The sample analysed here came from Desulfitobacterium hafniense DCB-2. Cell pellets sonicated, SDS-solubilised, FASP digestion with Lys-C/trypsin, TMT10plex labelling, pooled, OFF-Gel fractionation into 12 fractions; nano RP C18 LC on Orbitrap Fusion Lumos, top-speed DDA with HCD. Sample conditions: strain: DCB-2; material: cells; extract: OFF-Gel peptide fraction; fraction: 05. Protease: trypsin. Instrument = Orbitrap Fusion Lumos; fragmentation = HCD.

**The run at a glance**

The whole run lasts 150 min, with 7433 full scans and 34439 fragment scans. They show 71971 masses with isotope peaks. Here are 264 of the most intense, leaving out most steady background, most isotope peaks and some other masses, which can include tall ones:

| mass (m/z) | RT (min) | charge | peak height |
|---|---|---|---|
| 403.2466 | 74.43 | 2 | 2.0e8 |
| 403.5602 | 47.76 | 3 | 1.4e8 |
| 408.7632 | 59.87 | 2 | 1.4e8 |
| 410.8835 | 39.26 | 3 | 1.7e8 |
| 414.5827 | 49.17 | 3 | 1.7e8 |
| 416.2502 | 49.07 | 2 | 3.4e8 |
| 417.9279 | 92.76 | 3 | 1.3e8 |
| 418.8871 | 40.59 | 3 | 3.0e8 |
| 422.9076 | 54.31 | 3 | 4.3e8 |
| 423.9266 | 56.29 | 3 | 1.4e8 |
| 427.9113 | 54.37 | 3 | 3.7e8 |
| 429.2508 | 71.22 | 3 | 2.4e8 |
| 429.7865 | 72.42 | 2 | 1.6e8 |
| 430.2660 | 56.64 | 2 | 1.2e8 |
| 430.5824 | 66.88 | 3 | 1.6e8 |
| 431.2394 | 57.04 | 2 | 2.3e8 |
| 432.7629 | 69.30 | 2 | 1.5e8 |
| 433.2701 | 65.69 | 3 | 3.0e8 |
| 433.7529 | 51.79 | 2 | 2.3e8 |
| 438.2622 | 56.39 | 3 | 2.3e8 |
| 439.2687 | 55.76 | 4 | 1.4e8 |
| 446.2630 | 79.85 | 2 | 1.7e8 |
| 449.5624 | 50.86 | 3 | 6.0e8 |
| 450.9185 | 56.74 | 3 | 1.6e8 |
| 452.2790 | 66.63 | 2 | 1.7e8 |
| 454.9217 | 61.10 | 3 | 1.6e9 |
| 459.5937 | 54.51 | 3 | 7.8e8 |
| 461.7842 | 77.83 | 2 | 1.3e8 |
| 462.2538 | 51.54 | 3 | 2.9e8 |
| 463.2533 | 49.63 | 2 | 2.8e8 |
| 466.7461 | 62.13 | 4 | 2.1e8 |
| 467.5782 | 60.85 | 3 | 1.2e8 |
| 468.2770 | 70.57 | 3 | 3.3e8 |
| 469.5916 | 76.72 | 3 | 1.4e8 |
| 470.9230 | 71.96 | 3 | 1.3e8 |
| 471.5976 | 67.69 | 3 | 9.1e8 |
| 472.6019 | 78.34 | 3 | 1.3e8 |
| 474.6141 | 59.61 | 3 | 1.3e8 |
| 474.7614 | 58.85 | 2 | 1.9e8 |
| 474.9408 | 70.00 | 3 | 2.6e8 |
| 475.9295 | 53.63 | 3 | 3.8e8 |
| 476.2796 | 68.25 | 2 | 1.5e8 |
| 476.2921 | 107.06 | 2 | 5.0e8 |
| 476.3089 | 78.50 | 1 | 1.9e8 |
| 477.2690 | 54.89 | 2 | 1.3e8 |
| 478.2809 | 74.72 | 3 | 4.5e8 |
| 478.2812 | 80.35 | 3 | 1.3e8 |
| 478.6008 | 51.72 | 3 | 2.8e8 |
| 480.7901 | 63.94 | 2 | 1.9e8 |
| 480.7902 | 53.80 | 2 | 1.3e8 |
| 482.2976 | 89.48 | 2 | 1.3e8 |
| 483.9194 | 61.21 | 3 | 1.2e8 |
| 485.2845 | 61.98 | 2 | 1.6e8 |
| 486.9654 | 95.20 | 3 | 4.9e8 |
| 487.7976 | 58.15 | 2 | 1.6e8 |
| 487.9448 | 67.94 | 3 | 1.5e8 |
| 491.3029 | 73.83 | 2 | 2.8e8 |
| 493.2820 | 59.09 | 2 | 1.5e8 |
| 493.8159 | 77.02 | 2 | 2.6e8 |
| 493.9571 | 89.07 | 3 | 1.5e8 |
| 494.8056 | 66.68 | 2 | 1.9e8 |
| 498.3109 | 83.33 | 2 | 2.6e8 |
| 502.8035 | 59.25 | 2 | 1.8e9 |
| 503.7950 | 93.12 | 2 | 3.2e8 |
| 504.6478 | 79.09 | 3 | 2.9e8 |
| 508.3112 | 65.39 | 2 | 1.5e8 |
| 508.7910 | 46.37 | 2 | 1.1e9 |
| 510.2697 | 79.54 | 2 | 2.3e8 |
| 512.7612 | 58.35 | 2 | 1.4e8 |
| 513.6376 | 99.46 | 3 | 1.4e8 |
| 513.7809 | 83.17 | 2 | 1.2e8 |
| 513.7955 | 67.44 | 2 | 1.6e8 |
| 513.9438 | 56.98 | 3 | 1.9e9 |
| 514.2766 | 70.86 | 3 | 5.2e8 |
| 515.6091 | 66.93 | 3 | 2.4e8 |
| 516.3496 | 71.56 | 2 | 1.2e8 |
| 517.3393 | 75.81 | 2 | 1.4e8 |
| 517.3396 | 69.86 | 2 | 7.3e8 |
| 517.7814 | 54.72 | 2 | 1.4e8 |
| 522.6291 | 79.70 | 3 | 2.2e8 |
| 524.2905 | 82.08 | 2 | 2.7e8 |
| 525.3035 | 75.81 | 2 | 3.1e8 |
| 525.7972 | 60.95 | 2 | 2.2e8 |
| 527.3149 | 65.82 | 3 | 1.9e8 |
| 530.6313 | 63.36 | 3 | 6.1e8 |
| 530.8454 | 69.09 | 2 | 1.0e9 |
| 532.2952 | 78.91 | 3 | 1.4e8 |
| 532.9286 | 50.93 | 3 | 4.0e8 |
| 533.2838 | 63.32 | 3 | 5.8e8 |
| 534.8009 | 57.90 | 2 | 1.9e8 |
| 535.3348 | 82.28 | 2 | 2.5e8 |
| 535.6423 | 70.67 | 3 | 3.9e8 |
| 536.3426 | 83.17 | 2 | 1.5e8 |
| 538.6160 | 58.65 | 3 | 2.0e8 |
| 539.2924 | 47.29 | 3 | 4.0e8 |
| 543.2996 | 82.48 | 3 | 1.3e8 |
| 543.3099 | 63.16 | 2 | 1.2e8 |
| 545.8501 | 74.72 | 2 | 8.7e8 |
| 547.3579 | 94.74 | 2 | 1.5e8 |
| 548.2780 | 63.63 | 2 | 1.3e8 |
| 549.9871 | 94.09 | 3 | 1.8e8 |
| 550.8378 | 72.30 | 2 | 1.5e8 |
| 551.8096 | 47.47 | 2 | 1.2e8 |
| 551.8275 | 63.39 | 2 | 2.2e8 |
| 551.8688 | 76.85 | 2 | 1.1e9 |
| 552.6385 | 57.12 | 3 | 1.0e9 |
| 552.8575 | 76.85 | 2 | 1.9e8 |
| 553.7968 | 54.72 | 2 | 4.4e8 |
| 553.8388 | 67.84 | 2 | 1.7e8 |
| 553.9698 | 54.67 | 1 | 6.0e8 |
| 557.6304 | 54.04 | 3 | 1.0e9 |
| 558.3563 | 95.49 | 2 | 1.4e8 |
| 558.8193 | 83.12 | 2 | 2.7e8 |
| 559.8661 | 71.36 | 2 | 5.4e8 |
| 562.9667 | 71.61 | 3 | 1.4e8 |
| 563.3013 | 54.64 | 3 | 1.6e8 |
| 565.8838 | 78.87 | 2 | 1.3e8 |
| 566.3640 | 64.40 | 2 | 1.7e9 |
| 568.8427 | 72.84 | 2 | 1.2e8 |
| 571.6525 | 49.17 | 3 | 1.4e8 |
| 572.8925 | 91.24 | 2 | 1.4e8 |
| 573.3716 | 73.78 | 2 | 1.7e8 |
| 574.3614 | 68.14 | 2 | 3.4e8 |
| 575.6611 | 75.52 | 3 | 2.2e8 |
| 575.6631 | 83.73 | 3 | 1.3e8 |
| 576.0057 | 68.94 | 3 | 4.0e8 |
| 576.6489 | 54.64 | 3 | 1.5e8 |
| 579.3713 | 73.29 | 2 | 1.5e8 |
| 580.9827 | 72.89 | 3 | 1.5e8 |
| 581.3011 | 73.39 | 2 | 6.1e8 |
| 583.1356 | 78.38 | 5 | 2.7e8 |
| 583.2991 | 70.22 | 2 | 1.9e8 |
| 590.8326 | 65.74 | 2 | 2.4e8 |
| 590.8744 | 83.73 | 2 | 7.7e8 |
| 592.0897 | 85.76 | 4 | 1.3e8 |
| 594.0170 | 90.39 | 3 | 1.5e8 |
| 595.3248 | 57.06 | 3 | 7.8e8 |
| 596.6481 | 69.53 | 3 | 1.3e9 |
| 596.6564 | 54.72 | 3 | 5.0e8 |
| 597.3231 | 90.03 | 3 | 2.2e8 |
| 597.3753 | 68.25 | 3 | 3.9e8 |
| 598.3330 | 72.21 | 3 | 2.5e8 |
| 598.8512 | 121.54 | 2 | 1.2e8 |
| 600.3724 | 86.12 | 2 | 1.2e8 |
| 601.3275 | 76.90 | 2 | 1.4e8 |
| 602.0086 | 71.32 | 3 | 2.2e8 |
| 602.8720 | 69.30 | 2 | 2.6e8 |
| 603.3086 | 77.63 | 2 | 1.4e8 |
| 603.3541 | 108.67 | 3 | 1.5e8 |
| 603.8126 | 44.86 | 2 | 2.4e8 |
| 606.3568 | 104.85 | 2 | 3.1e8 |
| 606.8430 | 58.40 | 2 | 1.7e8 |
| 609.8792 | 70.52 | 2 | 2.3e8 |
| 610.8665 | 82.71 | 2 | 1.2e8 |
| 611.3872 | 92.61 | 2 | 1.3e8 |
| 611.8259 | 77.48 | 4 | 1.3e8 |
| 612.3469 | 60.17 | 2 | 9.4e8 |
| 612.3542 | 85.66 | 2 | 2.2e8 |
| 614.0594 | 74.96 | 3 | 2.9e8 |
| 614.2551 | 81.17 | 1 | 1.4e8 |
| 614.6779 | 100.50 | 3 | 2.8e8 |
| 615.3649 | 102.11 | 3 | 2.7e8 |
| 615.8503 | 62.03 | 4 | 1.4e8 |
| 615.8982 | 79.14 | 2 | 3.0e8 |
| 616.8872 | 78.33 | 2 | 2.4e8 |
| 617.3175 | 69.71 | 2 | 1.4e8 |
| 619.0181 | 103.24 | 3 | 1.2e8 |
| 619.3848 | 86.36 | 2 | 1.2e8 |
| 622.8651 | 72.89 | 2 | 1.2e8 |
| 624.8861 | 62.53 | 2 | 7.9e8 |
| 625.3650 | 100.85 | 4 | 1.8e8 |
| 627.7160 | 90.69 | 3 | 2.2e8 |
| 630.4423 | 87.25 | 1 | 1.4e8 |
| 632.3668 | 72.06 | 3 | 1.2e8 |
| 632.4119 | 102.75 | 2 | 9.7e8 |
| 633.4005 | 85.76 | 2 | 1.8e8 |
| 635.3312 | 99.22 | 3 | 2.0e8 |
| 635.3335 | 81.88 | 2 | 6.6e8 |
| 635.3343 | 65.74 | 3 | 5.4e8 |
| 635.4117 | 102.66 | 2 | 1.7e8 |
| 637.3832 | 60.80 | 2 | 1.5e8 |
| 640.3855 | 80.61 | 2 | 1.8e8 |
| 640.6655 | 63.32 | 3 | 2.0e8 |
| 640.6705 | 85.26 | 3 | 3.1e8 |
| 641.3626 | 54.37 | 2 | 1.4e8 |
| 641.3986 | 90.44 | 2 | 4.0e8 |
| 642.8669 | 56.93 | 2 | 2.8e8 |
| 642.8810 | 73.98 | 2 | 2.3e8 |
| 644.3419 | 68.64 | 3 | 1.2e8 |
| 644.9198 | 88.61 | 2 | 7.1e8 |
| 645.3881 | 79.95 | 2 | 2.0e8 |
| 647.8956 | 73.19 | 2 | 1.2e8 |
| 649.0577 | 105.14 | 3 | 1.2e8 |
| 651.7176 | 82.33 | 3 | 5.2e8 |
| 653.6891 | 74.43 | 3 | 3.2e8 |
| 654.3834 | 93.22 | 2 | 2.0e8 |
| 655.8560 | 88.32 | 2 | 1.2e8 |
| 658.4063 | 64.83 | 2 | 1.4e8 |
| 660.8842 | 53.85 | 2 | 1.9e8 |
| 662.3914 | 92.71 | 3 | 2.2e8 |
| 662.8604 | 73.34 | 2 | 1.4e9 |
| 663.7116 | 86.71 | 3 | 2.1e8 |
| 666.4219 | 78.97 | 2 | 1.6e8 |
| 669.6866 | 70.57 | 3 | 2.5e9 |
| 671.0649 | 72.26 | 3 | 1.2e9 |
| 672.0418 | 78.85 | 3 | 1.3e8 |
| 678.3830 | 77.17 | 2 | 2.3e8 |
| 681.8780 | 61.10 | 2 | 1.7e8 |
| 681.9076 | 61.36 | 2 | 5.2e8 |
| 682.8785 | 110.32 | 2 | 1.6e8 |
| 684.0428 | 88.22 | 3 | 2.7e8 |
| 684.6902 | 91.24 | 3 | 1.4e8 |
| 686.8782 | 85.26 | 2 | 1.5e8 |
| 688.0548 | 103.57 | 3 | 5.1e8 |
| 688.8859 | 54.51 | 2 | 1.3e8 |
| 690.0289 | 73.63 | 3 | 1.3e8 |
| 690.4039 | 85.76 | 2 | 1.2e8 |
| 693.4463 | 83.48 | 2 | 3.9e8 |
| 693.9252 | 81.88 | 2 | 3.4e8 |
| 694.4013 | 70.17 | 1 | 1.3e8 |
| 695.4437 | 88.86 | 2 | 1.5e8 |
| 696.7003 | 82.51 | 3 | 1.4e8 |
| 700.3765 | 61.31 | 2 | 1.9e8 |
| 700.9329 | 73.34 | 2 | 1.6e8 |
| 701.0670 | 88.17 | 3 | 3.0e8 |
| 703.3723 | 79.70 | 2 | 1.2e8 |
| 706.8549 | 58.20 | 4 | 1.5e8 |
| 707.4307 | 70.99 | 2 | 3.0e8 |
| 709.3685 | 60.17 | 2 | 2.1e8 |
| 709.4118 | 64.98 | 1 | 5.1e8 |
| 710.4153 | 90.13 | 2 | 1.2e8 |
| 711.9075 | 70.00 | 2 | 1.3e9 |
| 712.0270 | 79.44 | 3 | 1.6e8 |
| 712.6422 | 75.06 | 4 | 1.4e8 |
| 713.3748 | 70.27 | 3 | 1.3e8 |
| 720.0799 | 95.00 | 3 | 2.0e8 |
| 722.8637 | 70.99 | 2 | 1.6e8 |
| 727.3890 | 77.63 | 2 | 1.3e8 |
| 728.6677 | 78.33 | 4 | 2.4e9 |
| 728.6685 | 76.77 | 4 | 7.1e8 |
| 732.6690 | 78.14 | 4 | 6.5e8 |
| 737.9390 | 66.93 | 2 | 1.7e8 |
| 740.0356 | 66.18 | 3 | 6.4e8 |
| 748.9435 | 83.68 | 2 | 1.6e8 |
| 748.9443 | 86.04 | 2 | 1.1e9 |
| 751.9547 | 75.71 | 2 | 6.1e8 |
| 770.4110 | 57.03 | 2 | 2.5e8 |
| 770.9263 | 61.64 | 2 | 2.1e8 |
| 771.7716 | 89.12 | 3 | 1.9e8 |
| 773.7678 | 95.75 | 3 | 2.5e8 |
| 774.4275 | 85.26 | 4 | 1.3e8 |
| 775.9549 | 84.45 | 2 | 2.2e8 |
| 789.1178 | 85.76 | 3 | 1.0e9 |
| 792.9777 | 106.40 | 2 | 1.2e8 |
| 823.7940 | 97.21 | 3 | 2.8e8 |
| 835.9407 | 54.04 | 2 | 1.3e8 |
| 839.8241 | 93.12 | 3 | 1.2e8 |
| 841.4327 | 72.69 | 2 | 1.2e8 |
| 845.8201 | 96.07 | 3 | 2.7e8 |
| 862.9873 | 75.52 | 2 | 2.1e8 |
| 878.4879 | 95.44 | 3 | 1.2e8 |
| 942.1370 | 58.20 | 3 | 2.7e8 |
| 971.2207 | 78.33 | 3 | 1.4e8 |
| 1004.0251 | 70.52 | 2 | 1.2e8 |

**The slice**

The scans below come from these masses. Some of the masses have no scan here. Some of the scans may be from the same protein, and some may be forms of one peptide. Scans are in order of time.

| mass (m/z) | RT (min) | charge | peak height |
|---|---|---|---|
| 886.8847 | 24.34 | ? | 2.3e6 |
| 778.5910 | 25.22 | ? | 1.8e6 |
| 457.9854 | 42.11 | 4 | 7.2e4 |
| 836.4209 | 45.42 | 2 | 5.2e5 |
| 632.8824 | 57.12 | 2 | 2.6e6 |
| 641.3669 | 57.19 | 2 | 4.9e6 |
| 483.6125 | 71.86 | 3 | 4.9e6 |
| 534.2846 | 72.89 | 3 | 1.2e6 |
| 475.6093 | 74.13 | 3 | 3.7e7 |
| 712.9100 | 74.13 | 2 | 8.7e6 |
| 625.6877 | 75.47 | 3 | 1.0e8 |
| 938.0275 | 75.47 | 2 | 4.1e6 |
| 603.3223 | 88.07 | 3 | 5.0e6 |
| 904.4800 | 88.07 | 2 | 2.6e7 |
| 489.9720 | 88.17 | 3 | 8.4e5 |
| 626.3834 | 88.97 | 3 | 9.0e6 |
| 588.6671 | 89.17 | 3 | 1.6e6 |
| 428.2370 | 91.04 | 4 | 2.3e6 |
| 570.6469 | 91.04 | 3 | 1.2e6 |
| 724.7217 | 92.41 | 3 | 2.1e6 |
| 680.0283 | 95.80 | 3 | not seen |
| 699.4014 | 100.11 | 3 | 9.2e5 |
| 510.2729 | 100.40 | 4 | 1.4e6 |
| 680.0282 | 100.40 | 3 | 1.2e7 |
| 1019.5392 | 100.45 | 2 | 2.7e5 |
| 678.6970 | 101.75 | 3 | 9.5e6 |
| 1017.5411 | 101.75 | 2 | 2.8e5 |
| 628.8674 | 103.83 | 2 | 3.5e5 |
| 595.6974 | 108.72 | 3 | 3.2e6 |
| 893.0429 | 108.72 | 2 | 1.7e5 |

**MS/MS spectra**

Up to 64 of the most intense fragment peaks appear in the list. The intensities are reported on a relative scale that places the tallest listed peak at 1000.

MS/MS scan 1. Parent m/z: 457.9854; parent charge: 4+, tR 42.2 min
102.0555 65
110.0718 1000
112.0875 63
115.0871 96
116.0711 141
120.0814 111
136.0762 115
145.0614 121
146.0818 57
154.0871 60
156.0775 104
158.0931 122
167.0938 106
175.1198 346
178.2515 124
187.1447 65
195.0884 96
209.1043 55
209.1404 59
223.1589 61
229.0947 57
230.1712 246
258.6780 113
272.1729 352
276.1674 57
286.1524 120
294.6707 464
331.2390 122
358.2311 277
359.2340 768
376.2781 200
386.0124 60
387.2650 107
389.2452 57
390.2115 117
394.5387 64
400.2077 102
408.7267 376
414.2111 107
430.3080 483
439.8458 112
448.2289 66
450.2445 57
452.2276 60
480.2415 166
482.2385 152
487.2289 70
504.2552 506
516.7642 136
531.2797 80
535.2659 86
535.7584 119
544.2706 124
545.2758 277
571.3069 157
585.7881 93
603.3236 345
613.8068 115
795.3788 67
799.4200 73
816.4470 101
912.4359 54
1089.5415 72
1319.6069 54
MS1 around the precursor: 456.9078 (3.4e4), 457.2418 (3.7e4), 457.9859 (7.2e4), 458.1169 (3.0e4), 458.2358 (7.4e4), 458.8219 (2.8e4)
Peptide call: (tmt)-RSDIDTN(deam)GHVNNTR (prob. 0.99)
Annotation: imm H (110.0718), imm R-17 (112.0875), y1-17 (158.0931), int GH-28 (167.0938), y1 (175.1198), int GH (195.0884), int NN (229.0947), whole tag (230.1712), y2 (276.1674), b3(2+) (294.6707), y3 (390.2115), b5(2+) (408.7267), b6-18(2+) (450.2445), y4-17 (487.2289), y4 (504.2552), b7(2+) (516.7642), b8(2+) (545.2758), b3-17 (571.3069), y5 (603.3236), b9(2+) (613.8068), b5-17 (799.4200), b5 (816.4470), y8 (912.4359), b8 (1089.5415)

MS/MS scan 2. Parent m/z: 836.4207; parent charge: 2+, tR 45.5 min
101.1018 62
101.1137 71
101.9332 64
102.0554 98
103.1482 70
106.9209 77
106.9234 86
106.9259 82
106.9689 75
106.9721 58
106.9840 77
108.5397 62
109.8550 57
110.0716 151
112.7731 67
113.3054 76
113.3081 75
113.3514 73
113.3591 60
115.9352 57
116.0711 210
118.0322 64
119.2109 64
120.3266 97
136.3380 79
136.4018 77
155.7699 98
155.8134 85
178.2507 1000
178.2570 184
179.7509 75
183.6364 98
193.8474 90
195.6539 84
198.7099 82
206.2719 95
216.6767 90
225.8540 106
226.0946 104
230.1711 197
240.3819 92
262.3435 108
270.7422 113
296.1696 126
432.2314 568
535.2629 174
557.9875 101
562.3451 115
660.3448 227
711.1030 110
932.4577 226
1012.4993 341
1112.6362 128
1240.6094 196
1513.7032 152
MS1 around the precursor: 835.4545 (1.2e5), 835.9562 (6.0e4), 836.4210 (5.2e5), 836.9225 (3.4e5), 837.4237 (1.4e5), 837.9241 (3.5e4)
Peptide call: (tmt)-SDIDTNGHVNNTR (prob. 0.90)
Annotation: imm H (110.0716), whole tag (230.1711), b2 (432.2314), b8(2+) (535.2629), b4 (660.3448), b7 (932.4577), y9 (1012.4993), y11 (1240.6094)

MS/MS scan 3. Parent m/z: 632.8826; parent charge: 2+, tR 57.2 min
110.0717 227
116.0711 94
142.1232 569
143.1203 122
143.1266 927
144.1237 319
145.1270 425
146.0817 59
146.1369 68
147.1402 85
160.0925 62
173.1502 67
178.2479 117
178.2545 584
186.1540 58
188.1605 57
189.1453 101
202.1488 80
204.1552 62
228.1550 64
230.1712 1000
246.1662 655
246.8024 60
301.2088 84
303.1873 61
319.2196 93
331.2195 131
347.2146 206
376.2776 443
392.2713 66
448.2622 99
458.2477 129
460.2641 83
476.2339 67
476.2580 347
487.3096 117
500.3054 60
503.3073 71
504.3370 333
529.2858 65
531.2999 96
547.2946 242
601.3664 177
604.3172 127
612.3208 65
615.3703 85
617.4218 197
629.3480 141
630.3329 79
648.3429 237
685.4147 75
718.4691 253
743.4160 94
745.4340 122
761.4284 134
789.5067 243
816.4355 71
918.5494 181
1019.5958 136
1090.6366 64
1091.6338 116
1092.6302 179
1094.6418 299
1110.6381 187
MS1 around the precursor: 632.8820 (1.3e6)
Peptide call: (tmt)-TSETLQK(tmt) (prob. 0.98)
Annotation: whole tag (230.1712), b1 (331.2195), y1 (376.2776), y2-17 (487.3096), y2 (504.3370), b3-18 (529.2858), b3 (547.2946), y3 (617.4218), b4-18 (630.3329), b4 (648.3429), y4 (718.4691), b5-18 (743.4160), b5 (761.4284)

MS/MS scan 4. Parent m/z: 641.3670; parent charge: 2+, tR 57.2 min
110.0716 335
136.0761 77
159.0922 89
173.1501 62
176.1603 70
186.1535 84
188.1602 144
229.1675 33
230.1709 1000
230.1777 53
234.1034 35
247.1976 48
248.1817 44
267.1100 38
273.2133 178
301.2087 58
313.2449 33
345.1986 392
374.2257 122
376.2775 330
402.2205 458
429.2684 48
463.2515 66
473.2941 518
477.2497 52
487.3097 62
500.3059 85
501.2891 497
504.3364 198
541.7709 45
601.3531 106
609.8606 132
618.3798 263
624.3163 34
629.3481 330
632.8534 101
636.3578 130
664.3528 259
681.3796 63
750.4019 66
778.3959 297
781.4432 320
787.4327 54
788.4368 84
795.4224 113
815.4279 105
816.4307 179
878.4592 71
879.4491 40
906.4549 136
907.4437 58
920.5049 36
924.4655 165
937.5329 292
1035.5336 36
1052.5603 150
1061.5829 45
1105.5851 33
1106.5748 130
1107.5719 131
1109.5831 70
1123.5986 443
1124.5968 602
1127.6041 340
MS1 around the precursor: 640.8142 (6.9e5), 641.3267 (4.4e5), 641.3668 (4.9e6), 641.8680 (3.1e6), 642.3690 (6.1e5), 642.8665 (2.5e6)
Peptide call: (tmt)-DGVYNQK(tmt) (prob. 0.99)
Annotation: imm Y (136.0761), whole tag (230.1709), b1 (345.1986), a2 (374.2257), y1 (376.2775), b2 (402.2205), a3 (473.2941), y2-17 (487.3097), b3 (501.2891), y2 (504.3364), y3-17 (601.3531), y3 (618.3798), precursor-17(2+) (632.8534), a4 (636.3578), b4 (664.3528), a5 (750.4019), b5 (778.3959), y4 (781.4432), a6 (878.4592), b6 (906.4549), y6-17 (920.5049), y6 (937.5329)

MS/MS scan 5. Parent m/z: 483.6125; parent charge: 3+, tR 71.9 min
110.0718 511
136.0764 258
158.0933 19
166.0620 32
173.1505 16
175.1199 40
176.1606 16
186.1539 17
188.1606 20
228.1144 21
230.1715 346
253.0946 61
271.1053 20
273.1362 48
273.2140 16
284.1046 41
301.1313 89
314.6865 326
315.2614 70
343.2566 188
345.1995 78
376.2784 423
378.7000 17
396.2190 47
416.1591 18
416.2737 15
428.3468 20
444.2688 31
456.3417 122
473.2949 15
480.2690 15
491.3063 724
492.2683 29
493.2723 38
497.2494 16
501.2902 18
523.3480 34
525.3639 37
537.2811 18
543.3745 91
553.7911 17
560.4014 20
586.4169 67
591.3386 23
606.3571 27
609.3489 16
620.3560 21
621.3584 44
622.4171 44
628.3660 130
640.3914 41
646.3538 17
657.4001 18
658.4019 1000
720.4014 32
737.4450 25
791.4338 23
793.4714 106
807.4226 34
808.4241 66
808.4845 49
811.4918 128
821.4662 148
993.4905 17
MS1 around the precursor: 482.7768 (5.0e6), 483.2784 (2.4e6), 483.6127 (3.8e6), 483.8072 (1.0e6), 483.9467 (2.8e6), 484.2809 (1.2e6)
Peptide call: (tmt)-LLSDYHDK(tmt) (prob. 0.99)
Annotation: imm H (110.0718), imm Y (136.0764), whole tag (230.1715), int HD (253.0946), int YH-28 (273.1362), int YH (301.1313), y3(2+) (314.6865), a1 (315.2614), b1 (343.2566), y1 (376.2784), y4(2+) (396.2190), int DYH (416.1591), a2 (428.3468), b2 (456.3417), y2-18 (473.2949), y2 (491.3063), y6(2+) (497.2494), b3-18 (525.3639), b7(2+) (537.2811), b3 (543.3745), y7(2+) (553.7911), y3 (628.3660), b4-18 (640.3914), b4 (658.4019), y4 (791.4338), a5 (793.4714), b5 (821.4662), y6 (993.4905)

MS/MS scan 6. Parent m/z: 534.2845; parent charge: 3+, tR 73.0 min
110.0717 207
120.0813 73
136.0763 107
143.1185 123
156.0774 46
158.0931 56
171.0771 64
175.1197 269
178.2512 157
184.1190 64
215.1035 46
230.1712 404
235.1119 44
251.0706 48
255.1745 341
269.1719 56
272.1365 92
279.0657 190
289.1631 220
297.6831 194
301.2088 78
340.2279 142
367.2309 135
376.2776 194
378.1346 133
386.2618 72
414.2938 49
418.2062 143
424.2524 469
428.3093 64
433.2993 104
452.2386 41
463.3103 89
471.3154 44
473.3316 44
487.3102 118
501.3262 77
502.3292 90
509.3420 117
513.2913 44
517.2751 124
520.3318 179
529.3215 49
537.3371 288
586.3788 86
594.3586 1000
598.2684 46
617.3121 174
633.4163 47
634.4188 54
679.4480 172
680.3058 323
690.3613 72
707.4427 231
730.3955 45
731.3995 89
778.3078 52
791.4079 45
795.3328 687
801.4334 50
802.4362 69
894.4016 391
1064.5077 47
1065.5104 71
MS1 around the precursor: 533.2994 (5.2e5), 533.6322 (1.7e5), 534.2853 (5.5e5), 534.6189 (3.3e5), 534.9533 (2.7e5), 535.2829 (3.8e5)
Peptide call: (tmt)-HGIGIVDM(diox)VENR (prob. 0.90)
Annotation: imm H (110.0717), y1-17 (158.0931), y1 (175.1197), b1(2+) (184.1190), int VD (215.1035), whole tag (230.1712), int DM(diox)-28 (251.0706), b3(2+) (269.1719), y2-17 (272.1365), int DM(diox) (279.0657), y2 (289.1631), b4(2+) (297.6831), b1 (367.2309), int VDM(diox) (378.1346), y3 (418.2062), b2 (424.2524), a3 (509.3420), y4 (517.2751), b3 (537.3371), b4 (594.3586), a5 (679.4480), y5 (680.3058), b5 (707.4427), y6-17 (778.3078), y6 (795.3328), y7 (894.4016), y9 (1064.5077)

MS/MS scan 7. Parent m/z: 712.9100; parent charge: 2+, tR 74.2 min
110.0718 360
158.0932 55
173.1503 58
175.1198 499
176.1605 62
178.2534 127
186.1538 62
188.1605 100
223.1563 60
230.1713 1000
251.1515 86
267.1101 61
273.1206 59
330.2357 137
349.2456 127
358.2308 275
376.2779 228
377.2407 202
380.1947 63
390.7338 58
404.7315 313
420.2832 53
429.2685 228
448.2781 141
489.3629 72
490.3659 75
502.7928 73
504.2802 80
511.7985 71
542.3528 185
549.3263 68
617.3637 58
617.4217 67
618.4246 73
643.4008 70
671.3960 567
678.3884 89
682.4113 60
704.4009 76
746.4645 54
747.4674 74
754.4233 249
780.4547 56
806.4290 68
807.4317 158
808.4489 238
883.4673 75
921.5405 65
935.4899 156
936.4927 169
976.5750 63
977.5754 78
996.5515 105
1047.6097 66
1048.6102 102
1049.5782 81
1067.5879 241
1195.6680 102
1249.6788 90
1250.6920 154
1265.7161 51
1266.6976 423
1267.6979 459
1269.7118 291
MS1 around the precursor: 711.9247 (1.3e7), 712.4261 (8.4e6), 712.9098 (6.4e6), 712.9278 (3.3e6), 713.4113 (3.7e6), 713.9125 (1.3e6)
Peptide call: (tmt)-QALEHLTLDR (prob. 0.99)
Annotation: imm H (110.0718), y1-17 (158.0932), y1 (175.1198), int HL-28 (223.1563), whole tag (230.1713), int HL (251.1515), int EH (267.1101), y2-17 (273.1206), a1 (330.2357), b1 (358.2308), int LEH (380.1947), b5(2+) (404.7315), b2 (429.2685), b7-18(2+) (502.7928), y4 (504.2802), b7(2+) (511.7985), b3 (542.3528), y5 (617.3637), a4 (643.4008), b4 (671.3960), precursor-17(2+) (704.4009), y6 (754.4233), a5 (780.4547), b5 (808.4489), y7 (883.4673), b6 (921.5405), y8 (996.5515), y9-18 (1049.5782), y9 (1067.5879), b9 (1250.6920)

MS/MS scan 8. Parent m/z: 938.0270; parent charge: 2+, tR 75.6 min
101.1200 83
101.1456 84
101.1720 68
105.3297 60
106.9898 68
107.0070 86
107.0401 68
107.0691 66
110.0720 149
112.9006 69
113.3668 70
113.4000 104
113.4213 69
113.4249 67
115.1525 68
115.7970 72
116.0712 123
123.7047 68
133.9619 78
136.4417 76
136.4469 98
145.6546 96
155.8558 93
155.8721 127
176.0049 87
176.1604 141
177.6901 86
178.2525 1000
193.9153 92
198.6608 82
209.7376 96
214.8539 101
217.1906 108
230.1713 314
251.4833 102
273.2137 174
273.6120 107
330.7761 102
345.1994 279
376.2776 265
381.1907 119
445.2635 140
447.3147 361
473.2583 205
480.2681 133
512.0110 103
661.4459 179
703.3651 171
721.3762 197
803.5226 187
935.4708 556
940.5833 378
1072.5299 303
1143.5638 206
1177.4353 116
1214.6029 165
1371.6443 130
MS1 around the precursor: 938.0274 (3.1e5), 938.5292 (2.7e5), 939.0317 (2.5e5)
Peptide call: (tmt)-DQFTVDHAATIAK(tmt) (prob. 0.99)
Annotation: imm H (110.0720), whole tag (230.1713), b1 (345.1994), y1 (376.2776), int HAAT (381.1907), a2 (445.2635), y2 (447.3147), b2 (473.2583), y4 (661.4459), b4-18 (703.3651), b4 (721.3762), y6 (803.5226), b6 (935.4708), y7 (940.5833), b7 (1072.5299), b8 (1143.5638), b9 (1214.6029)

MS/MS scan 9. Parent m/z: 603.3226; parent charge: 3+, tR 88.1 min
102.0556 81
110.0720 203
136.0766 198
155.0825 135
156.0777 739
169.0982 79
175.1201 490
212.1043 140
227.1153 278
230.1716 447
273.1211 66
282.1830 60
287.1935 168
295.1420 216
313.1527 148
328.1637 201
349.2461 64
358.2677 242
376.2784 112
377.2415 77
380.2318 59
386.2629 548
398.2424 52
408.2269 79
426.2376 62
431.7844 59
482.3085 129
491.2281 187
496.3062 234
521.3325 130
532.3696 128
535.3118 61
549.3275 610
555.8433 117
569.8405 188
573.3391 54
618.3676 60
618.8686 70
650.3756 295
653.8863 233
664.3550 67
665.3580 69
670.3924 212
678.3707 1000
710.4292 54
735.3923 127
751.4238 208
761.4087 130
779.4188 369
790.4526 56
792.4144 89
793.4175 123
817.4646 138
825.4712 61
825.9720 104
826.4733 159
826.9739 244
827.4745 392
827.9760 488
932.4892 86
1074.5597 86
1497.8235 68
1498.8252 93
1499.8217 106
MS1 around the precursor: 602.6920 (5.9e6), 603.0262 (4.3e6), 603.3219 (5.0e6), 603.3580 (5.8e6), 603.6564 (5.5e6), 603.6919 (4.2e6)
Peptide call: (tmt)-GVYETPGGTILYTAH (prob. 0.99)
Annotation: imm E (102.0556), imm H (110.0720), imm Y (136.0766), int PG (155.0825), y1 (156.0777), int PGG (212.1043), y2 (227.1153), whole tag (230.1716), b1 (287.1935), int TPGG (313.1527), y3 (328.1637), a2 (358.2677), b2 (386.2629), int PGGTI (426.2376), y4 (491.2281), a3 (521.3325), b3 (549.3275), a4 (650.3756), b4 (678.3707), a5 (751.4238), b5-18 (761.4087), b5 (779.4188), y9 (932.4892)

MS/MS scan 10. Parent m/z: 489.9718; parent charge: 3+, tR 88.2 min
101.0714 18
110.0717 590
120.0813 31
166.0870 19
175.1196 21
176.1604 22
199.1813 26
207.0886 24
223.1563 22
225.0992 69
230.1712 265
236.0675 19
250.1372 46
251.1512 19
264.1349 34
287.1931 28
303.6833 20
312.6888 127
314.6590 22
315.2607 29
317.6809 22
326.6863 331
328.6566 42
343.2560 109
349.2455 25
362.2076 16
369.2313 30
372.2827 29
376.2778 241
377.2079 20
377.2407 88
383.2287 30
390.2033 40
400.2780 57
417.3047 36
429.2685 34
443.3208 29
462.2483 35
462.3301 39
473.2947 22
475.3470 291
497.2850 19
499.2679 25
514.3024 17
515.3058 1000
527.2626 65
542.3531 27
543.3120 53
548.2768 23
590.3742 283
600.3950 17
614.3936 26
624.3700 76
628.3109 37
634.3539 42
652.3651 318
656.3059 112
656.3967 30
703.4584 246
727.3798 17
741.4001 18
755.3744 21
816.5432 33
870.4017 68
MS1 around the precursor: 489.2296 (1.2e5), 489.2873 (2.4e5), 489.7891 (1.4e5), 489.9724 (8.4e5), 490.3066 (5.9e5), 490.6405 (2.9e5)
Peptide call: (tmt)-GIDHLLDVK(tmt) (prob. 0.99)
Annotation: imm H (110.0717), int HL-28 (223.1563), whole tag (230.1712), int HL (251.1512), b1 (287.1931), b4-18(2+) (317.6809), b4(2+) (326.6863), a2 (372.2827), y1 (376.2778), b5(2+) (383.2287), b2 (400.2780), y2 (475.3470), b7(2+) (497.2850), b3 (515.3058), y3 (590.3742), a4 (624.3700), b4-18 (634.3539), b4 (652.3651), y4 (703.4584), y5 (816.5432)

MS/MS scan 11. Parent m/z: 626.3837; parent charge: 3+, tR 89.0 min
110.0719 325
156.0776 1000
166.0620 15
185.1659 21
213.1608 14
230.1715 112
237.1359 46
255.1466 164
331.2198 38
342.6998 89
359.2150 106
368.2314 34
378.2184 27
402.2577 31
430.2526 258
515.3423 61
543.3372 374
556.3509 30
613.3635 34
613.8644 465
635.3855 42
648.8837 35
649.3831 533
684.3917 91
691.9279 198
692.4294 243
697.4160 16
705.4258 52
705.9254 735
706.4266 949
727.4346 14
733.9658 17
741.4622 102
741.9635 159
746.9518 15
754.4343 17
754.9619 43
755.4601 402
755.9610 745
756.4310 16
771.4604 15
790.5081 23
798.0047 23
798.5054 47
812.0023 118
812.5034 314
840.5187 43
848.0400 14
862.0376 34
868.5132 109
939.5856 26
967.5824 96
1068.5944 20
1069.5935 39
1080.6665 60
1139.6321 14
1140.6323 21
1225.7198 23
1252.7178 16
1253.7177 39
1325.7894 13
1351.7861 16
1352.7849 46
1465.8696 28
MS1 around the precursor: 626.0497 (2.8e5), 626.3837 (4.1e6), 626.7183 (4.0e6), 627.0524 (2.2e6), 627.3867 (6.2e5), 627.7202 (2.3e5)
Peptide call: (tmt)-EAIPNK(tmt)DALVLVH (prob. 0.99)
Annotation: imm H (110.0719), y1 (156.0776), int LV-28 (185.1659), int LV (213.1608), whole tag (230.1715), y2-18 (237.1359), y2 (255.1466), a1 (331.2198), b1 (359.2150), y3 (368.2314), a2 (402.2577), b2 (430.2526), a3 (515.3423), b3 (543.3372), b6(2+) (556.3509), b7(2+) (613.8644), b8(2+) (649.3831), int PNK(tmt)D (684.3917), b9-17(2+) (697.4160), b9(2+) (705.9254), b9(2+) M+1 (706.4266), b10-17(2+) (746.9518), b5 (754.4343), b10(2+) (755.4601), b11(2+) (812.0023), int PNK(tmt)DAL (868.5132)

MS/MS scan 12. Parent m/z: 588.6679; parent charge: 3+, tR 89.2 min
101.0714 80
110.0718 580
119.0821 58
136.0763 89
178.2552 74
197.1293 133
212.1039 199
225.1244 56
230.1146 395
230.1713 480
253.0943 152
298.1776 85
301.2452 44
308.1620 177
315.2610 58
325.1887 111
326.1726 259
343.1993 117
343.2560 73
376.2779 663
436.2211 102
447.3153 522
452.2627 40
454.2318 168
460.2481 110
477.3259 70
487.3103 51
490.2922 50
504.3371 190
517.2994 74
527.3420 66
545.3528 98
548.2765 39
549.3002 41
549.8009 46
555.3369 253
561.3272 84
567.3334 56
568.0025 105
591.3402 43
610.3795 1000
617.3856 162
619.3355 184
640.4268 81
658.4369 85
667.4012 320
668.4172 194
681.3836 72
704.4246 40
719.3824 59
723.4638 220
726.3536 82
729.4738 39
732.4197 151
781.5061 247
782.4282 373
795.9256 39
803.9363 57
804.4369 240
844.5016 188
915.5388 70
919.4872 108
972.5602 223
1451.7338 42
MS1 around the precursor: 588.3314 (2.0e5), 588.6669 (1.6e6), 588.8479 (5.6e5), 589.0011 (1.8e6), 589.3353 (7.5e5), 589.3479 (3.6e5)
Peptide call: (tmt)-LM(ox)EILHDYQK(tmt) (prob. 0.99)
Annotation: imm Q (101.0714), imm H (110.0718), imm Y (136.0763), whole tag (230.1713), a1 (315.2610), b1 (343.2560), y1 (376.2779), y5(2+) (460.2481), y2-17 (487.3103), b2 (490.2922), y2 (504.3371), b7(2+) (549.3002), b7(2+) M+1 (549.8009), b3-64 (555.3369), precursor-64(3+) (567.3334), a3 (591.3402), b3 (619.3355), y3 (667.4012), b4-64 (668.4172), a4 (704.4246), b4 (732.4197), b5-64 (781.5061), y4 (782.4282), y5 (919.4872)

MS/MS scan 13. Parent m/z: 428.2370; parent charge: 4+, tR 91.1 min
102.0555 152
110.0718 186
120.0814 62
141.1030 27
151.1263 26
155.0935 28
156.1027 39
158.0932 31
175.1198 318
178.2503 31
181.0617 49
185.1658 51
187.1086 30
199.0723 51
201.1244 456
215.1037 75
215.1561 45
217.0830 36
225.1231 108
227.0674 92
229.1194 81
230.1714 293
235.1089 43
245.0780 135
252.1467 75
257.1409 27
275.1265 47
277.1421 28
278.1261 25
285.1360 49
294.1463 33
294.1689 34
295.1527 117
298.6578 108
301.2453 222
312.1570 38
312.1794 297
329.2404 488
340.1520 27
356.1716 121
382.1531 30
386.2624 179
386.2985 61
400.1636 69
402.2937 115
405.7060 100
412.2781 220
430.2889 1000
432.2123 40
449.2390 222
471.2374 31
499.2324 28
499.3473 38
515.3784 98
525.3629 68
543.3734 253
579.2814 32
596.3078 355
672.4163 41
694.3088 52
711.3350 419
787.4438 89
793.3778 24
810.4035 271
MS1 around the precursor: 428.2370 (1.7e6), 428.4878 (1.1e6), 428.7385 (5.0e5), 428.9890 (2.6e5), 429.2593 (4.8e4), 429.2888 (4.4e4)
Peptide call: (tmt)-VTIEDIVDFHHR (prob. 0.99)
Annotation: imm E (102.0555), imm H (110.0718), imm F (120.0814), y1-17 (158.0932), y1 (175.1198), int VD-28 (187.1086), int DI-28 (201.1244), int VD (215.1037), int ED-28 (217.0830), y3(2+) (225.1231), int ED-18 (227.0674), int DI (229.1194), whole tag (230.1714), int ED (245.0780), int FH-28 (257.1409), int HH (275.1265), int FH (285.1360), y2-18 (294.1689), y2-17 (295.1527), y4(2+) (298.6578), a1 (301.2453), y2 (312.1794), b1 (329.2404), y5(2+) (356.1716), int DFH (400.1636), a2 (402.2937), y6(2+) (405.7060), b2-18 (412.2781), b2 (430.2889), y3-17 (432.2123), y3 (449.2390), int VDFH (499.2324), a3 (515.3784), b3-18 (525.3629), b3 (543.3734), y4-17 (579.2814), y4 (596.3078), b4 (672.4163), y5-17 (694.3088), y5 (711.3350), b5 (787.4438), y6-17 (793.3778), y6 (810.4035)

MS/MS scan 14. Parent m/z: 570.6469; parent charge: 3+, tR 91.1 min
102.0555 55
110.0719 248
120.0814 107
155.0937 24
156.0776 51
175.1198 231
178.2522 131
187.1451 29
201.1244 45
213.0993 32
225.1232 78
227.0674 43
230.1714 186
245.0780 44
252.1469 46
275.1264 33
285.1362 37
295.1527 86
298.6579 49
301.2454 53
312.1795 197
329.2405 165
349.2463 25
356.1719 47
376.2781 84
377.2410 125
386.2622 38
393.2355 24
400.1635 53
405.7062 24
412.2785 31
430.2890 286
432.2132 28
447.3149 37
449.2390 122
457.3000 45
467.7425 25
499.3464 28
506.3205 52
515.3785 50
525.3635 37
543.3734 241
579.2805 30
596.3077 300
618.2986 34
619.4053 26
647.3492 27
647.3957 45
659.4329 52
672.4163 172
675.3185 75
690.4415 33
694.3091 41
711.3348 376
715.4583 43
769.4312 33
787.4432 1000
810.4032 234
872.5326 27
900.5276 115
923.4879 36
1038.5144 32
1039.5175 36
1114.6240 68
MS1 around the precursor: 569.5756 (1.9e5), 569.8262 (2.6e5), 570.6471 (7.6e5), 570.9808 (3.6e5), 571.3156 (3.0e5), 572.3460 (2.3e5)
Same neutral mass as scan 13, in a different charge state and at about the same time. Shared peaks include that scan's y3, y3(2+), y4, y4(2+), y5, y5(2+), y6 and y6(2+).
Peptide call: (tmt)-VTIEDIVDFHHR (prob. 0.99)
Annotation: imm E (102.0555), imm H (110.0719), imm F (120.0814), y1 (175.1198), y3(2+) (225.1232), int ED-18 (227.0674), whole tag (230.1714), int ED (245.0780), int HH (275.1264), int FH (285.1362), y2-17 (295.1527), y4(2+) (298.6579), a1 (301.2454), y2 (312.1795), b1 (329.2405), y5(2+) (356.1719), int DFH (400.1635), y6(2+) (405.7062), b2-18 (412.2785), b2 (430.2890), y3-17 (432.2132), y3 (449.2390), a3 (515.3785), b3-18 (525.3635), b3 (543.3734), y4-17 (579.2805), y4 (596.3077), b4 (672.4163), y5-17 (694.3091), y5 (711.3348), b5-18 (769.4312), b5 (787.4432), y6 (810.4032), a6 (872.5326), b6 (900.5276), y7 (923.4879), y8 (1038.5144), y8 M+1 (1039.5175), b8 (1114.6240)

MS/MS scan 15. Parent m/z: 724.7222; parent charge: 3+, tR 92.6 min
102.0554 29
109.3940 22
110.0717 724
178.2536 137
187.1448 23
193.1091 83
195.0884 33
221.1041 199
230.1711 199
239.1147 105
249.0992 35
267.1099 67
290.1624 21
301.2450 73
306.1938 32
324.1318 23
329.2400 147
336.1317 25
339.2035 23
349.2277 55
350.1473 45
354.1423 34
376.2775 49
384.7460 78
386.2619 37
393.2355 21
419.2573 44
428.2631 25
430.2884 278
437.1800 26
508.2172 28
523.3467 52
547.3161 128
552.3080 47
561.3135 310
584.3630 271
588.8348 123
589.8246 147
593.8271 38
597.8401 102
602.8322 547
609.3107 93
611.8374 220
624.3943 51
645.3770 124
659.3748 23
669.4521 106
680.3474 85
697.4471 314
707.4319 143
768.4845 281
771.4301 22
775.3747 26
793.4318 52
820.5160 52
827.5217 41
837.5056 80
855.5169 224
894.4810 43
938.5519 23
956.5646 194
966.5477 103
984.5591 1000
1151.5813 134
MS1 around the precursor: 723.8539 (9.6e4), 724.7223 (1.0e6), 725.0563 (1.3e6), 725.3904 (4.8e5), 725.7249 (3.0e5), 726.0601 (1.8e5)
Peptide call: (tmt)-YTDALTAADHIM(ox)TFK(tmt) (prob. 0.99)
Annotation: imm H (110.0717), whole tag (230.1711), y1 (376.2775), b1 (393.2355), y2 (523.3467), b3 (609.3107), y3 (624.3943), b4 (680.3474), y4-64 (707.4319), y4 (771.4301), b5 (793.4318), y5-64 (820.5160), b6 (894.4810), b9 (1151.5813)

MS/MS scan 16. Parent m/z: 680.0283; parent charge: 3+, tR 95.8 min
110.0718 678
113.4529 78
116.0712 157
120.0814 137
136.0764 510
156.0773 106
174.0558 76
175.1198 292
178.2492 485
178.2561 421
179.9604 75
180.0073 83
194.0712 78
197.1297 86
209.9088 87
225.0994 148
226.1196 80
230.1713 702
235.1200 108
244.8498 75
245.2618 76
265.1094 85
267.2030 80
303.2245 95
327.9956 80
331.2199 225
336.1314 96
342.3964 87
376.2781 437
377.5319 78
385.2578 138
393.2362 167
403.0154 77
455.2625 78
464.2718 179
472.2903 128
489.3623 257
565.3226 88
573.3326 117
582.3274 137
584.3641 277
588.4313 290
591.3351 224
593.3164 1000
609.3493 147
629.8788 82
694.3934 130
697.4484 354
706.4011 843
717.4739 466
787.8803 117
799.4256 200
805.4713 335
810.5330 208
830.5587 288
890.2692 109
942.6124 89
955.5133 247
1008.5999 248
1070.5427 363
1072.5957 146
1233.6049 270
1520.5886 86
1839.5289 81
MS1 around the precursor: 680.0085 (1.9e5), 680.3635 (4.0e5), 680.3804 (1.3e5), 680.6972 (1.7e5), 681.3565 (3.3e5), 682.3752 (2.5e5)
Peptide call: (tmt)-YAELVYDGVW(kyn)HSPLR (prob. 0.90)
Annotation: imm H (110.0718), imm Y (136.0764), y1 (175.1198), int HS (225.0994), whole tag (230.1713), y3 (385.2578), b1 (393.2362), y4-17 (455.2625), b2 (464.2718), y4 (472.2903), a3 (565.3226), y5-18 (591.3351), b3 (593.3164), y5 (609.3493), b4 (706.4011), y6 (799.4256), b5 (805.4713), y8 (955.5133), y9 (1070.5427), y10 (1233.6049)

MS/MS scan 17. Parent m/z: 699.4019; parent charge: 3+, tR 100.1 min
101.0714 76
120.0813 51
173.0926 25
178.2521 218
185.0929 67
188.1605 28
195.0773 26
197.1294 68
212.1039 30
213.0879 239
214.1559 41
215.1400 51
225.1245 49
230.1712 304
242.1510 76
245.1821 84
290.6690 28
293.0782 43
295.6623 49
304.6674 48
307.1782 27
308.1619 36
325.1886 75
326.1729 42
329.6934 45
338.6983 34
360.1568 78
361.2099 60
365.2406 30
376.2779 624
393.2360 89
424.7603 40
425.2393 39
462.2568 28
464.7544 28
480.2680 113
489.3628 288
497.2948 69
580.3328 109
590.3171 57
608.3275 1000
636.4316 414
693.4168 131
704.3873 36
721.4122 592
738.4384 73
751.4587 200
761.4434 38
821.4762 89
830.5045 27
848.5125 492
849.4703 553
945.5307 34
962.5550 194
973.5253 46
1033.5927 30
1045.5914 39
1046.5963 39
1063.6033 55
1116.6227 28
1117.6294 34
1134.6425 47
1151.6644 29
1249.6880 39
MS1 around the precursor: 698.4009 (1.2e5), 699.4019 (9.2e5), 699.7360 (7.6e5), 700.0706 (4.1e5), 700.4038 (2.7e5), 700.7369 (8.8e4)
Peptide call: (tmt)-YSQIQLTANPDFIK(tmt) (prob. 0.99)
Annotation: imm Q (101.0714), imm F (120.0813), int TA (173.0926), int PD-28 (185.0929), int LT-18 (197.1294), int NP (212.1039), int PD (213.0879), int QI-28 (214.1559), int LT (215.1400), whole tag (230.1712), int QI (242.1510), y2(2+) (245.1821), int PDF (360.1568), a1 (365.2406), y1 (376.2779), b1 (393.2360), y5(2+) (424.7603), b2-18 (462.2568), b2 (480.2680), y2 (489.3628), a3 (580.3328), b3-18 (590.3171), b3 (608.3275), y3 (636.4316), a4 (693.4168), b4-17 (704.3873), b4 (721.4122), y4 (751.4587), a5 (821.4762), y5-18 (830.5045), y5 (848.5125), b5 (849.4703), b6-17 (945.5307), b6 (962.5550), y7 (1033.5927), b7-18 (1045.5914), b7-18 M+1 (1046.5963), b7 (1063.6033), b8-18 (1116.6227), b8-18 M+1 (1117.6294), b8 (1134.6425)

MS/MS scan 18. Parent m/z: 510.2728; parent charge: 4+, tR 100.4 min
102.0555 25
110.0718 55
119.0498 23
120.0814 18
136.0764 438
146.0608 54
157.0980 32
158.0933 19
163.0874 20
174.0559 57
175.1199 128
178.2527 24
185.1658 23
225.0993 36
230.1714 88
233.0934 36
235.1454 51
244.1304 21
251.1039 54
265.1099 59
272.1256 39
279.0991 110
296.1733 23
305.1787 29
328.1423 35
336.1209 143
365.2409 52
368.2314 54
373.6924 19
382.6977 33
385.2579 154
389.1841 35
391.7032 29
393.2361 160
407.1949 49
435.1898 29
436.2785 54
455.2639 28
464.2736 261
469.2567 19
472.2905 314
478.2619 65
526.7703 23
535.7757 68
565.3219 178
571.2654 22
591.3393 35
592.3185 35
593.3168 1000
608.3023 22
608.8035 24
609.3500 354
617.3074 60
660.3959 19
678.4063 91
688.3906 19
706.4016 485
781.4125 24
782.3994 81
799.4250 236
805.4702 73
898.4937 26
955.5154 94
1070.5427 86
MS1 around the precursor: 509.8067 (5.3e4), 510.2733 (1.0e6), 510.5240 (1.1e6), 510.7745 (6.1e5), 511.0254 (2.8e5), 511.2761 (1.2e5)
Same neutral mass as scan 16, in a different charge state, but 5 min later. The peaks in common include that scan's b5, y1, y3, y4, y5, y6, y8 and y9.
Peptide call: (tmt)-YAELVYDGVW(kyn)HSPLR (prob. 0.90)
Annotation: imm E (102.0555), imm H (110.0718), imm Y (136.0764), int GV (157.0980), y1-17 (158.0933), y1 (175.1199), int HS (225.0993), whole tag (230.1714), int YD-28 (251.1039), int DGV (272.1256), int YD (279.0991), y5-18(2+) (296.1733), y5(2+) (305.1787), int W(kyn)H (328.1423), int YDG (336.1209), a1 (365.2409), y3-17 (368.2314), y3 (385.2579), y6-17(2+) (391.7032), b1 (393.2361), int VYDG (435.1898), a2 (436.2785), y4-17 (455.2639), b2 (464.2736), y8-18(2+) (469.2567), y4 (472.2905), y8(2+) (478.2619), y9-18(2+) (526.7703), y9(2+) (535.7757), a3 (565.3219), y5-18 (591.3393), y5-17 (592.3185), b3 (593.3168), y10-18(2+) (608.3023), y10-18(2+) M+1 (608.8035), y5 (609.3500), y10(2+) (617.3074), a4 (678.4063), b4-18 (688.3906), b4 (706.4016), y6-18 (781.4125), y6-17 (782.3994), y6 (799.4250), b5 (805.4702), y7 (898.4937), y8 (955.5154), y9 (1070.5427)

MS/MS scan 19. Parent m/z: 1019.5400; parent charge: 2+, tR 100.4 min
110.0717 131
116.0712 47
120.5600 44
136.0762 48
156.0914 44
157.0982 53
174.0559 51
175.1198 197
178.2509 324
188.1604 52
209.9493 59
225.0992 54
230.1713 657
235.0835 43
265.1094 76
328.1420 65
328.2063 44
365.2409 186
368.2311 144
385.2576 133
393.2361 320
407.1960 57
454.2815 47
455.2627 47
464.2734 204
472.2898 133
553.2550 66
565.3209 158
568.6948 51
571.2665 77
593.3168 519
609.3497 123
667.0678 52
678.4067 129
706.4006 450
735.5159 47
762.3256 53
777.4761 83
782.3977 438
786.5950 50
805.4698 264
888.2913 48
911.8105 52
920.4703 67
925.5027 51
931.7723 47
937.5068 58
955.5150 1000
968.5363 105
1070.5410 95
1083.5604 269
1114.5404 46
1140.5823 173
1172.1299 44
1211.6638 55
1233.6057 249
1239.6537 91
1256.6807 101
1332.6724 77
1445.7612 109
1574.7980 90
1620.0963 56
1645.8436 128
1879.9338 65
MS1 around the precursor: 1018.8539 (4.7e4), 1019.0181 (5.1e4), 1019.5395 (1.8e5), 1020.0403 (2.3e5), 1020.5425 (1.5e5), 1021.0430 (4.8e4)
The same neutral mass as scan 16, at another charge, but 5 min later. Recurring here: that scan's b5, y1, y3, y4, y5, y8, y9 and y10.
Peptide call: (tmt)-YAELVYDGVW(kyn)HSPLR (prob. 0.90)
Annotation: imm H (110.0717), imm Y (136.0762), int GV (157.0982), y1 (175.1198), int HS (225.0992), whole tag (230.1713), int W(kyn)H (328.1420), a1 (365.2409), y3-17 (368.2311), y3 (385.2576), b1 (393.2361), y4-18 (454.2815), y4-17 (455.2627), b2 (464.2734), y4 (472.2898), a3 (565.3209), b3 (593.3168), y5 (609.3497), a4 (678.4067), b4 (706.4006), a5 (777.4761), y6-17 (782.3977), b5 (805.4698), y8-18 (937.5068), y8 (955.5150), b6 (968.5363), y9 (1070.5410), b7 (1083.5604), b8 (1140.5823), a9 (1211.6638), y10 (1233.6057), b9 (1239.6537), y11 (1332.6724), y12 (1445.7612), y13 (1574.7980), y14 (1645.8436)

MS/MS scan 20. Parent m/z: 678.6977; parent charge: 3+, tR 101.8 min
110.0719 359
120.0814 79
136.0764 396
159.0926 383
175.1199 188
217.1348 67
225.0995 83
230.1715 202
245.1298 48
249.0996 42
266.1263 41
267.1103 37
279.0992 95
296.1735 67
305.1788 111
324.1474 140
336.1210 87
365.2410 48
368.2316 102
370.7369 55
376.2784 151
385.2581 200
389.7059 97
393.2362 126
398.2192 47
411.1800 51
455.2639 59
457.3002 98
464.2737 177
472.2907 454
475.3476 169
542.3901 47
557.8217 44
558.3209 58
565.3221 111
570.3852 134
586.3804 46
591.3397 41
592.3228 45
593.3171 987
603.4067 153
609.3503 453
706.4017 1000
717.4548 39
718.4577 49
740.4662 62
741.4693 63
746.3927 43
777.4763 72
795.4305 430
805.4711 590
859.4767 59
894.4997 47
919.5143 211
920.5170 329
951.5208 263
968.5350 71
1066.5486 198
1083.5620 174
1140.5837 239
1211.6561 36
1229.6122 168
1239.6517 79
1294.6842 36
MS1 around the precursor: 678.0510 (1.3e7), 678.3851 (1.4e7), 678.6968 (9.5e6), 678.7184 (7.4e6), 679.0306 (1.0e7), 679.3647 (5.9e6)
Relative to scan 18, this peptide measures about 3.99 Da lighter. The peaks in common include scan 18's b3, b4, b5, y1, y3, y4, y5 and y5(2+). Shifted by that mass: scan 18's y6 to 795.4305, y7 to 894.4997, y8 to 951.5208, y9 to 1066.5486.
Peptide call: (tmt)-YAELVYDGVWHSPLR (prob. 0.99)
Annotation: imm H (110.0719), imm Y (136.0764), imm W (159.0926), y1 (175.1199), int HS (225.0995), whole tag (230.1715), int YD (279.0992), y5-18(2+) (296.1735), y5(2+) (305.1788), int WH (324.1474), int YDG (336.1210), a1 (365.2410), y3-17 (368.2316), y3 (385.2581), y6-17(2+) (389.7059), b1 (393.2362), y6(2+) (398.2192), int WHS (411.1800), y4-17 (455.2639), b2 (464.2737), y4 (472.2907), a3 (565.3221), y5-18 (591.3397), y5-17 (592.3228), b3 (593.3171), y5 (609.3503), b4 (706.4017), a5 (777.4763), y6 (795.4305), b5 (805.4711), y7 (894.4997), y8 (951.5208), b6 (968.5350), y9 (1066.5486), b7 (1083.5620), b8 (1140.5837), a9 (1211.6561), y10 (1229.6122), b9 (1239.6517)

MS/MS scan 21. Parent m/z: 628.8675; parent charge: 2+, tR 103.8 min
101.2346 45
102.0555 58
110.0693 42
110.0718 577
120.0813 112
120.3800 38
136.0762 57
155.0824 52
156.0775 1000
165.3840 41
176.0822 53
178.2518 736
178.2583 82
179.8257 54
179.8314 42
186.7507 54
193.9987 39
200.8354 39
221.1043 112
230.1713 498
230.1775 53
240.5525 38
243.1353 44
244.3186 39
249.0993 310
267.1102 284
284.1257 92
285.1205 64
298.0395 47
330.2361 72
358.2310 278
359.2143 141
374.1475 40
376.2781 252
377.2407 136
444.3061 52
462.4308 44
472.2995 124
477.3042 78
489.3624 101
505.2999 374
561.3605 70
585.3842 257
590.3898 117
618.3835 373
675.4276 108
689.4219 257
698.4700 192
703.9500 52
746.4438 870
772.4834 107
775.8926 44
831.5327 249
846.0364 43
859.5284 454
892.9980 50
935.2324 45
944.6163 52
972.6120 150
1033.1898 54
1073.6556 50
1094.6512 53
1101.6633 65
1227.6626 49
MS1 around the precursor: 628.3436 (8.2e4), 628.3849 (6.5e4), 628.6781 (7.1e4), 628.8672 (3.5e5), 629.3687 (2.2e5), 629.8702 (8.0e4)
Peptide call: (tmt)-QFIAGLLEH (prob. 0.99)
Annotation: imm E (102.0555), imm H (110.0718), imm F (120.0813), y1 (156.0775), whole tag (230.1713), int LE (243.1353), y2-18 (267.1102), y2 (285.1205), a1 (330.2361), b1 (358.2310), a2 (477.3042), b2 (505.2999), a3 (590.3898), b3 (618.3835), b4 (689.4219), b5 (746.4438), a6 (831.5327), b6 (859.5284), a7 (944.6163), b7 (972.6120), a8 (1073.6556), b8 (1101.6633)

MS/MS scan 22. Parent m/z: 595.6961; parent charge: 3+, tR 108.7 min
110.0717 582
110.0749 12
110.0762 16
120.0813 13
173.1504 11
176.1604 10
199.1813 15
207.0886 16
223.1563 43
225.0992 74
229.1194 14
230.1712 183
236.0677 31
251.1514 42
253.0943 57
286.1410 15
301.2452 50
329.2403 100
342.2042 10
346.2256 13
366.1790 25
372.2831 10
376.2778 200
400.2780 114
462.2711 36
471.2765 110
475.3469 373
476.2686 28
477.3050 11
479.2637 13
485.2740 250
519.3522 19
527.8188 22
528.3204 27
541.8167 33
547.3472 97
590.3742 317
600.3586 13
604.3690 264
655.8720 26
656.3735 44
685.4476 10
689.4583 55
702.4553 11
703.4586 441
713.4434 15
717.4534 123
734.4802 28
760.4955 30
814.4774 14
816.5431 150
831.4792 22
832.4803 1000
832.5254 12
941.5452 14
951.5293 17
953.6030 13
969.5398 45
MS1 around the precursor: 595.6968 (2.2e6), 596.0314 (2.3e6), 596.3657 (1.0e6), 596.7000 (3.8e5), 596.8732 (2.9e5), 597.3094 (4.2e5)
Relative to scan 10, this peptide measures about 317.17 Da heavier. Recurring here: that scan's y1, y2, y3, y4 and y5. Shifted by that mass, divided by the ion's charge: that scan's b1 to 604.3690 (b4 here), b2 to 717.4534 (b5 here), b3 to 832.4803 (b6 here), b4 to 969.5398 (b7 here), b4(2+) to 485.2740 (b7(2+) here).
Peptide call: (tmt)-VAFGIDHLLDVK(tmt) (prob. 0.99)
Annotation: imm H (110.0717), imm F (120.0813), int HL-28 (223.1563), int DH-28 (225.0992), int ID (229.1194), whole tag (230.1712), int HL (251.1514), int DH (253.0943), int GID (286.1410), a1 (301.2452), b1 (329.2403), int LLD (342.2042), int IDH (366.1790), a2 (372.2831), y1 (376.2778), b2 (400.2780), y2 (475.3469), b7-18(2+) (476.2686), y6(2+) (477.3050), int IDHL (479.2637), b7(2+) (485.2740), a3 (519.3522), b8(2+) (541.8167), b3 (547.3472), y3 (590.3742), b4 (604.3690), b10(2+) (655.8720), y4-18 (685.4476), a5 (689.4583), y4 (703.4586), b5 (717.4534), b6-18 (814.4774), y5 (816.5431), b6 (832.4803), a7 (941.5452), b7-18 (951.5293), y6 (953.6030), b7 (969.5398)

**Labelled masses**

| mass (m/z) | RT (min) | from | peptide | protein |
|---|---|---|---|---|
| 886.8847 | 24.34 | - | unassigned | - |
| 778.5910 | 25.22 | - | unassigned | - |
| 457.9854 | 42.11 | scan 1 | (tmt)-RSDIDTN(deam)GHVNNTR | Acyl-ACP thioesterase (B8G1D8) |
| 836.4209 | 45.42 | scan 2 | (tmt)-SDIDTNGHVNNTR | Acyl-ACP thioesterase (B8G1D8) |
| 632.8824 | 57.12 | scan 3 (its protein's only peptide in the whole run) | (tmt)-TSETLQK(tmt) | DSY1630 (rests on one peptide) |
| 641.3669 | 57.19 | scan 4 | (tmt)-DGVYNQK(tmt) | argG |
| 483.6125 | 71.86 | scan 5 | (tmt)-LLSDYHDK(tmt) | Filamentation induced by cAMP protein Fic (B8FQH3) |
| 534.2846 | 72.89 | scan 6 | (tmt)-HGIGIVDM(diox)VENR | argG |
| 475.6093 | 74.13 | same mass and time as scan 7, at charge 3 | (tmt)-QALEHLTLDR | argG |
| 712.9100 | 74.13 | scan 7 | (tmt)-QALEHLTLDR | argG |
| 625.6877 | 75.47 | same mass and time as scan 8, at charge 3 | (tmt)-DQFTVDHAATIAK(tmt) | Rhodanese domain protein (B8FP40) |
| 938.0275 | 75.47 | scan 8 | (tmt)-DQFTVDHAATIAK(tmt) | Rhodanese domain protein (B8FP40) |
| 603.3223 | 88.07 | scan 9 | (tmt)-GVYETPGGTILYTAH | argG |
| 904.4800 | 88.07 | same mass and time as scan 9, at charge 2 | (tmt)-GVYETPGGTILYTAH | argG |
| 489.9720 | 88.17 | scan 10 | (tmt)-GIDHLLDVK(tmt) | Phosphohistidine phosphatase, SixA (B8FS06) |
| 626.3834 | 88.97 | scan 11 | (tmt)-EAIPNK(tmt)DALVLVH | Rhodanese domain protein (B8FP40) |
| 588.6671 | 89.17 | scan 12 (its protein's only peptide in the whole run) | (tmt)-LM(ox)EILHDYQK(tmt) | Peptidase M24 (B8FPK5) (rests on one peptide) |
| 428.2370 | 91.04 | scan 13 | (tmt)-VTIEDIVDFHHR | Filamentation induced by cAMP protein Fic (B8FQH3) |
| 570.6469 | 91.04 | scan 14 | (tmt)-VTIEDIVDFHHR | Filamentation induced by cAMP protein Fic (B8FQH3) |
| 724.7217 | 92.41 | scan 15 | (tmt)-YTDALTAADHIM(ox)TFK(tmt) | Glutamine synthetase (B8FYG7) |
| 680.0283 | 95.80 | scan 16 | (tmt)-YAELVYDGVW(kyn)HSPLR | argG |
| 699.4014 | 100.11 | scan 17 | (tmt)-YSQIQLTANPDFIK(tmt) | Acetolactate synthase (B8FU96) |
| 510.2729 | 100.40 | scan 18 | (tmt)-YAELVYDGVW(kyn)HSPLR | argG |
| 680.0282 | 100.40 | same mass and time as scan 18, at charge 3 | (tmt)-YAELVYDGVW(kyn)HSPLR | argG |
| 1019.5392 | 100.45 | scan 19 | (tmt)-YAELVYDGVW(kyn)HSPLR | argG |
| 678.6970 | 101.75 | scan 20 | (tmt)-YAELVYDGVWHSPLR | argG |
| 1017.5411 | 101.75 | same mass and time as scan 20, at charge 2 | (tmt)-YAELVYDGVWHSPLR | argG |
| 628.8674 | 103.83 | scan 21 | (tmt)-QFIAGLLEH | Glutamine synthetase (B8FYG7) |
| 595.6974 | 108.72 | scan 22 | (tmt)-VAFGIDHLLDVK(tmt) | Phosphohistidine phosphatase, SixA (B8FS06) |
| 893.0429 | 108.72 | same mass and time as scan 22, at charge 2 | (tmt)-VAFGIDHLLDVK(tmt) | Phosphohistidine phosphatase, SixA (B8FS06) |

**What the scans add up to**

- Scans 1 and 2: 2 peptides of Acyl-ACP thioesterase (Dhaf_3168, B8G1D8). These scans cover residues 161-174 of its 247 residues.
- Scans 4, 6, 7, 9, 16, 18, 19 and 20: 5 peptides of Argininosuccinate synthase (argG, B8FWX2). These scans cover residues 250-261, 269-293, 306-320 and 369-375 of its 401 residues.
- Scans 5, 13 and 14: 2 peptides of Filamentation induced by cAMP protein Fic (Dhaf_1819, B8FQH3). These scans cover residues 139-146 and 149-160 of its 245 residues.
- Scans 8 and 11: 2 peptides of Rhodanese domain protein (Dhaf_1513, B8FP40). These scans cover residues 231-243 and 246-258 of its 298 residues.
- Scans 10 and 22: 2 peptides of Phosphohistidine phosphatase, SixA (Dhaf_2108, B8FS06). These scans cover residues 34-45 of its 156 residues.
- Scans 15 and 21: 2 peptides of Glutamine synthetase (Dhaf_0994, B8FYG7). These scans cover residues 199-213 and 271-279 of its 442 residues.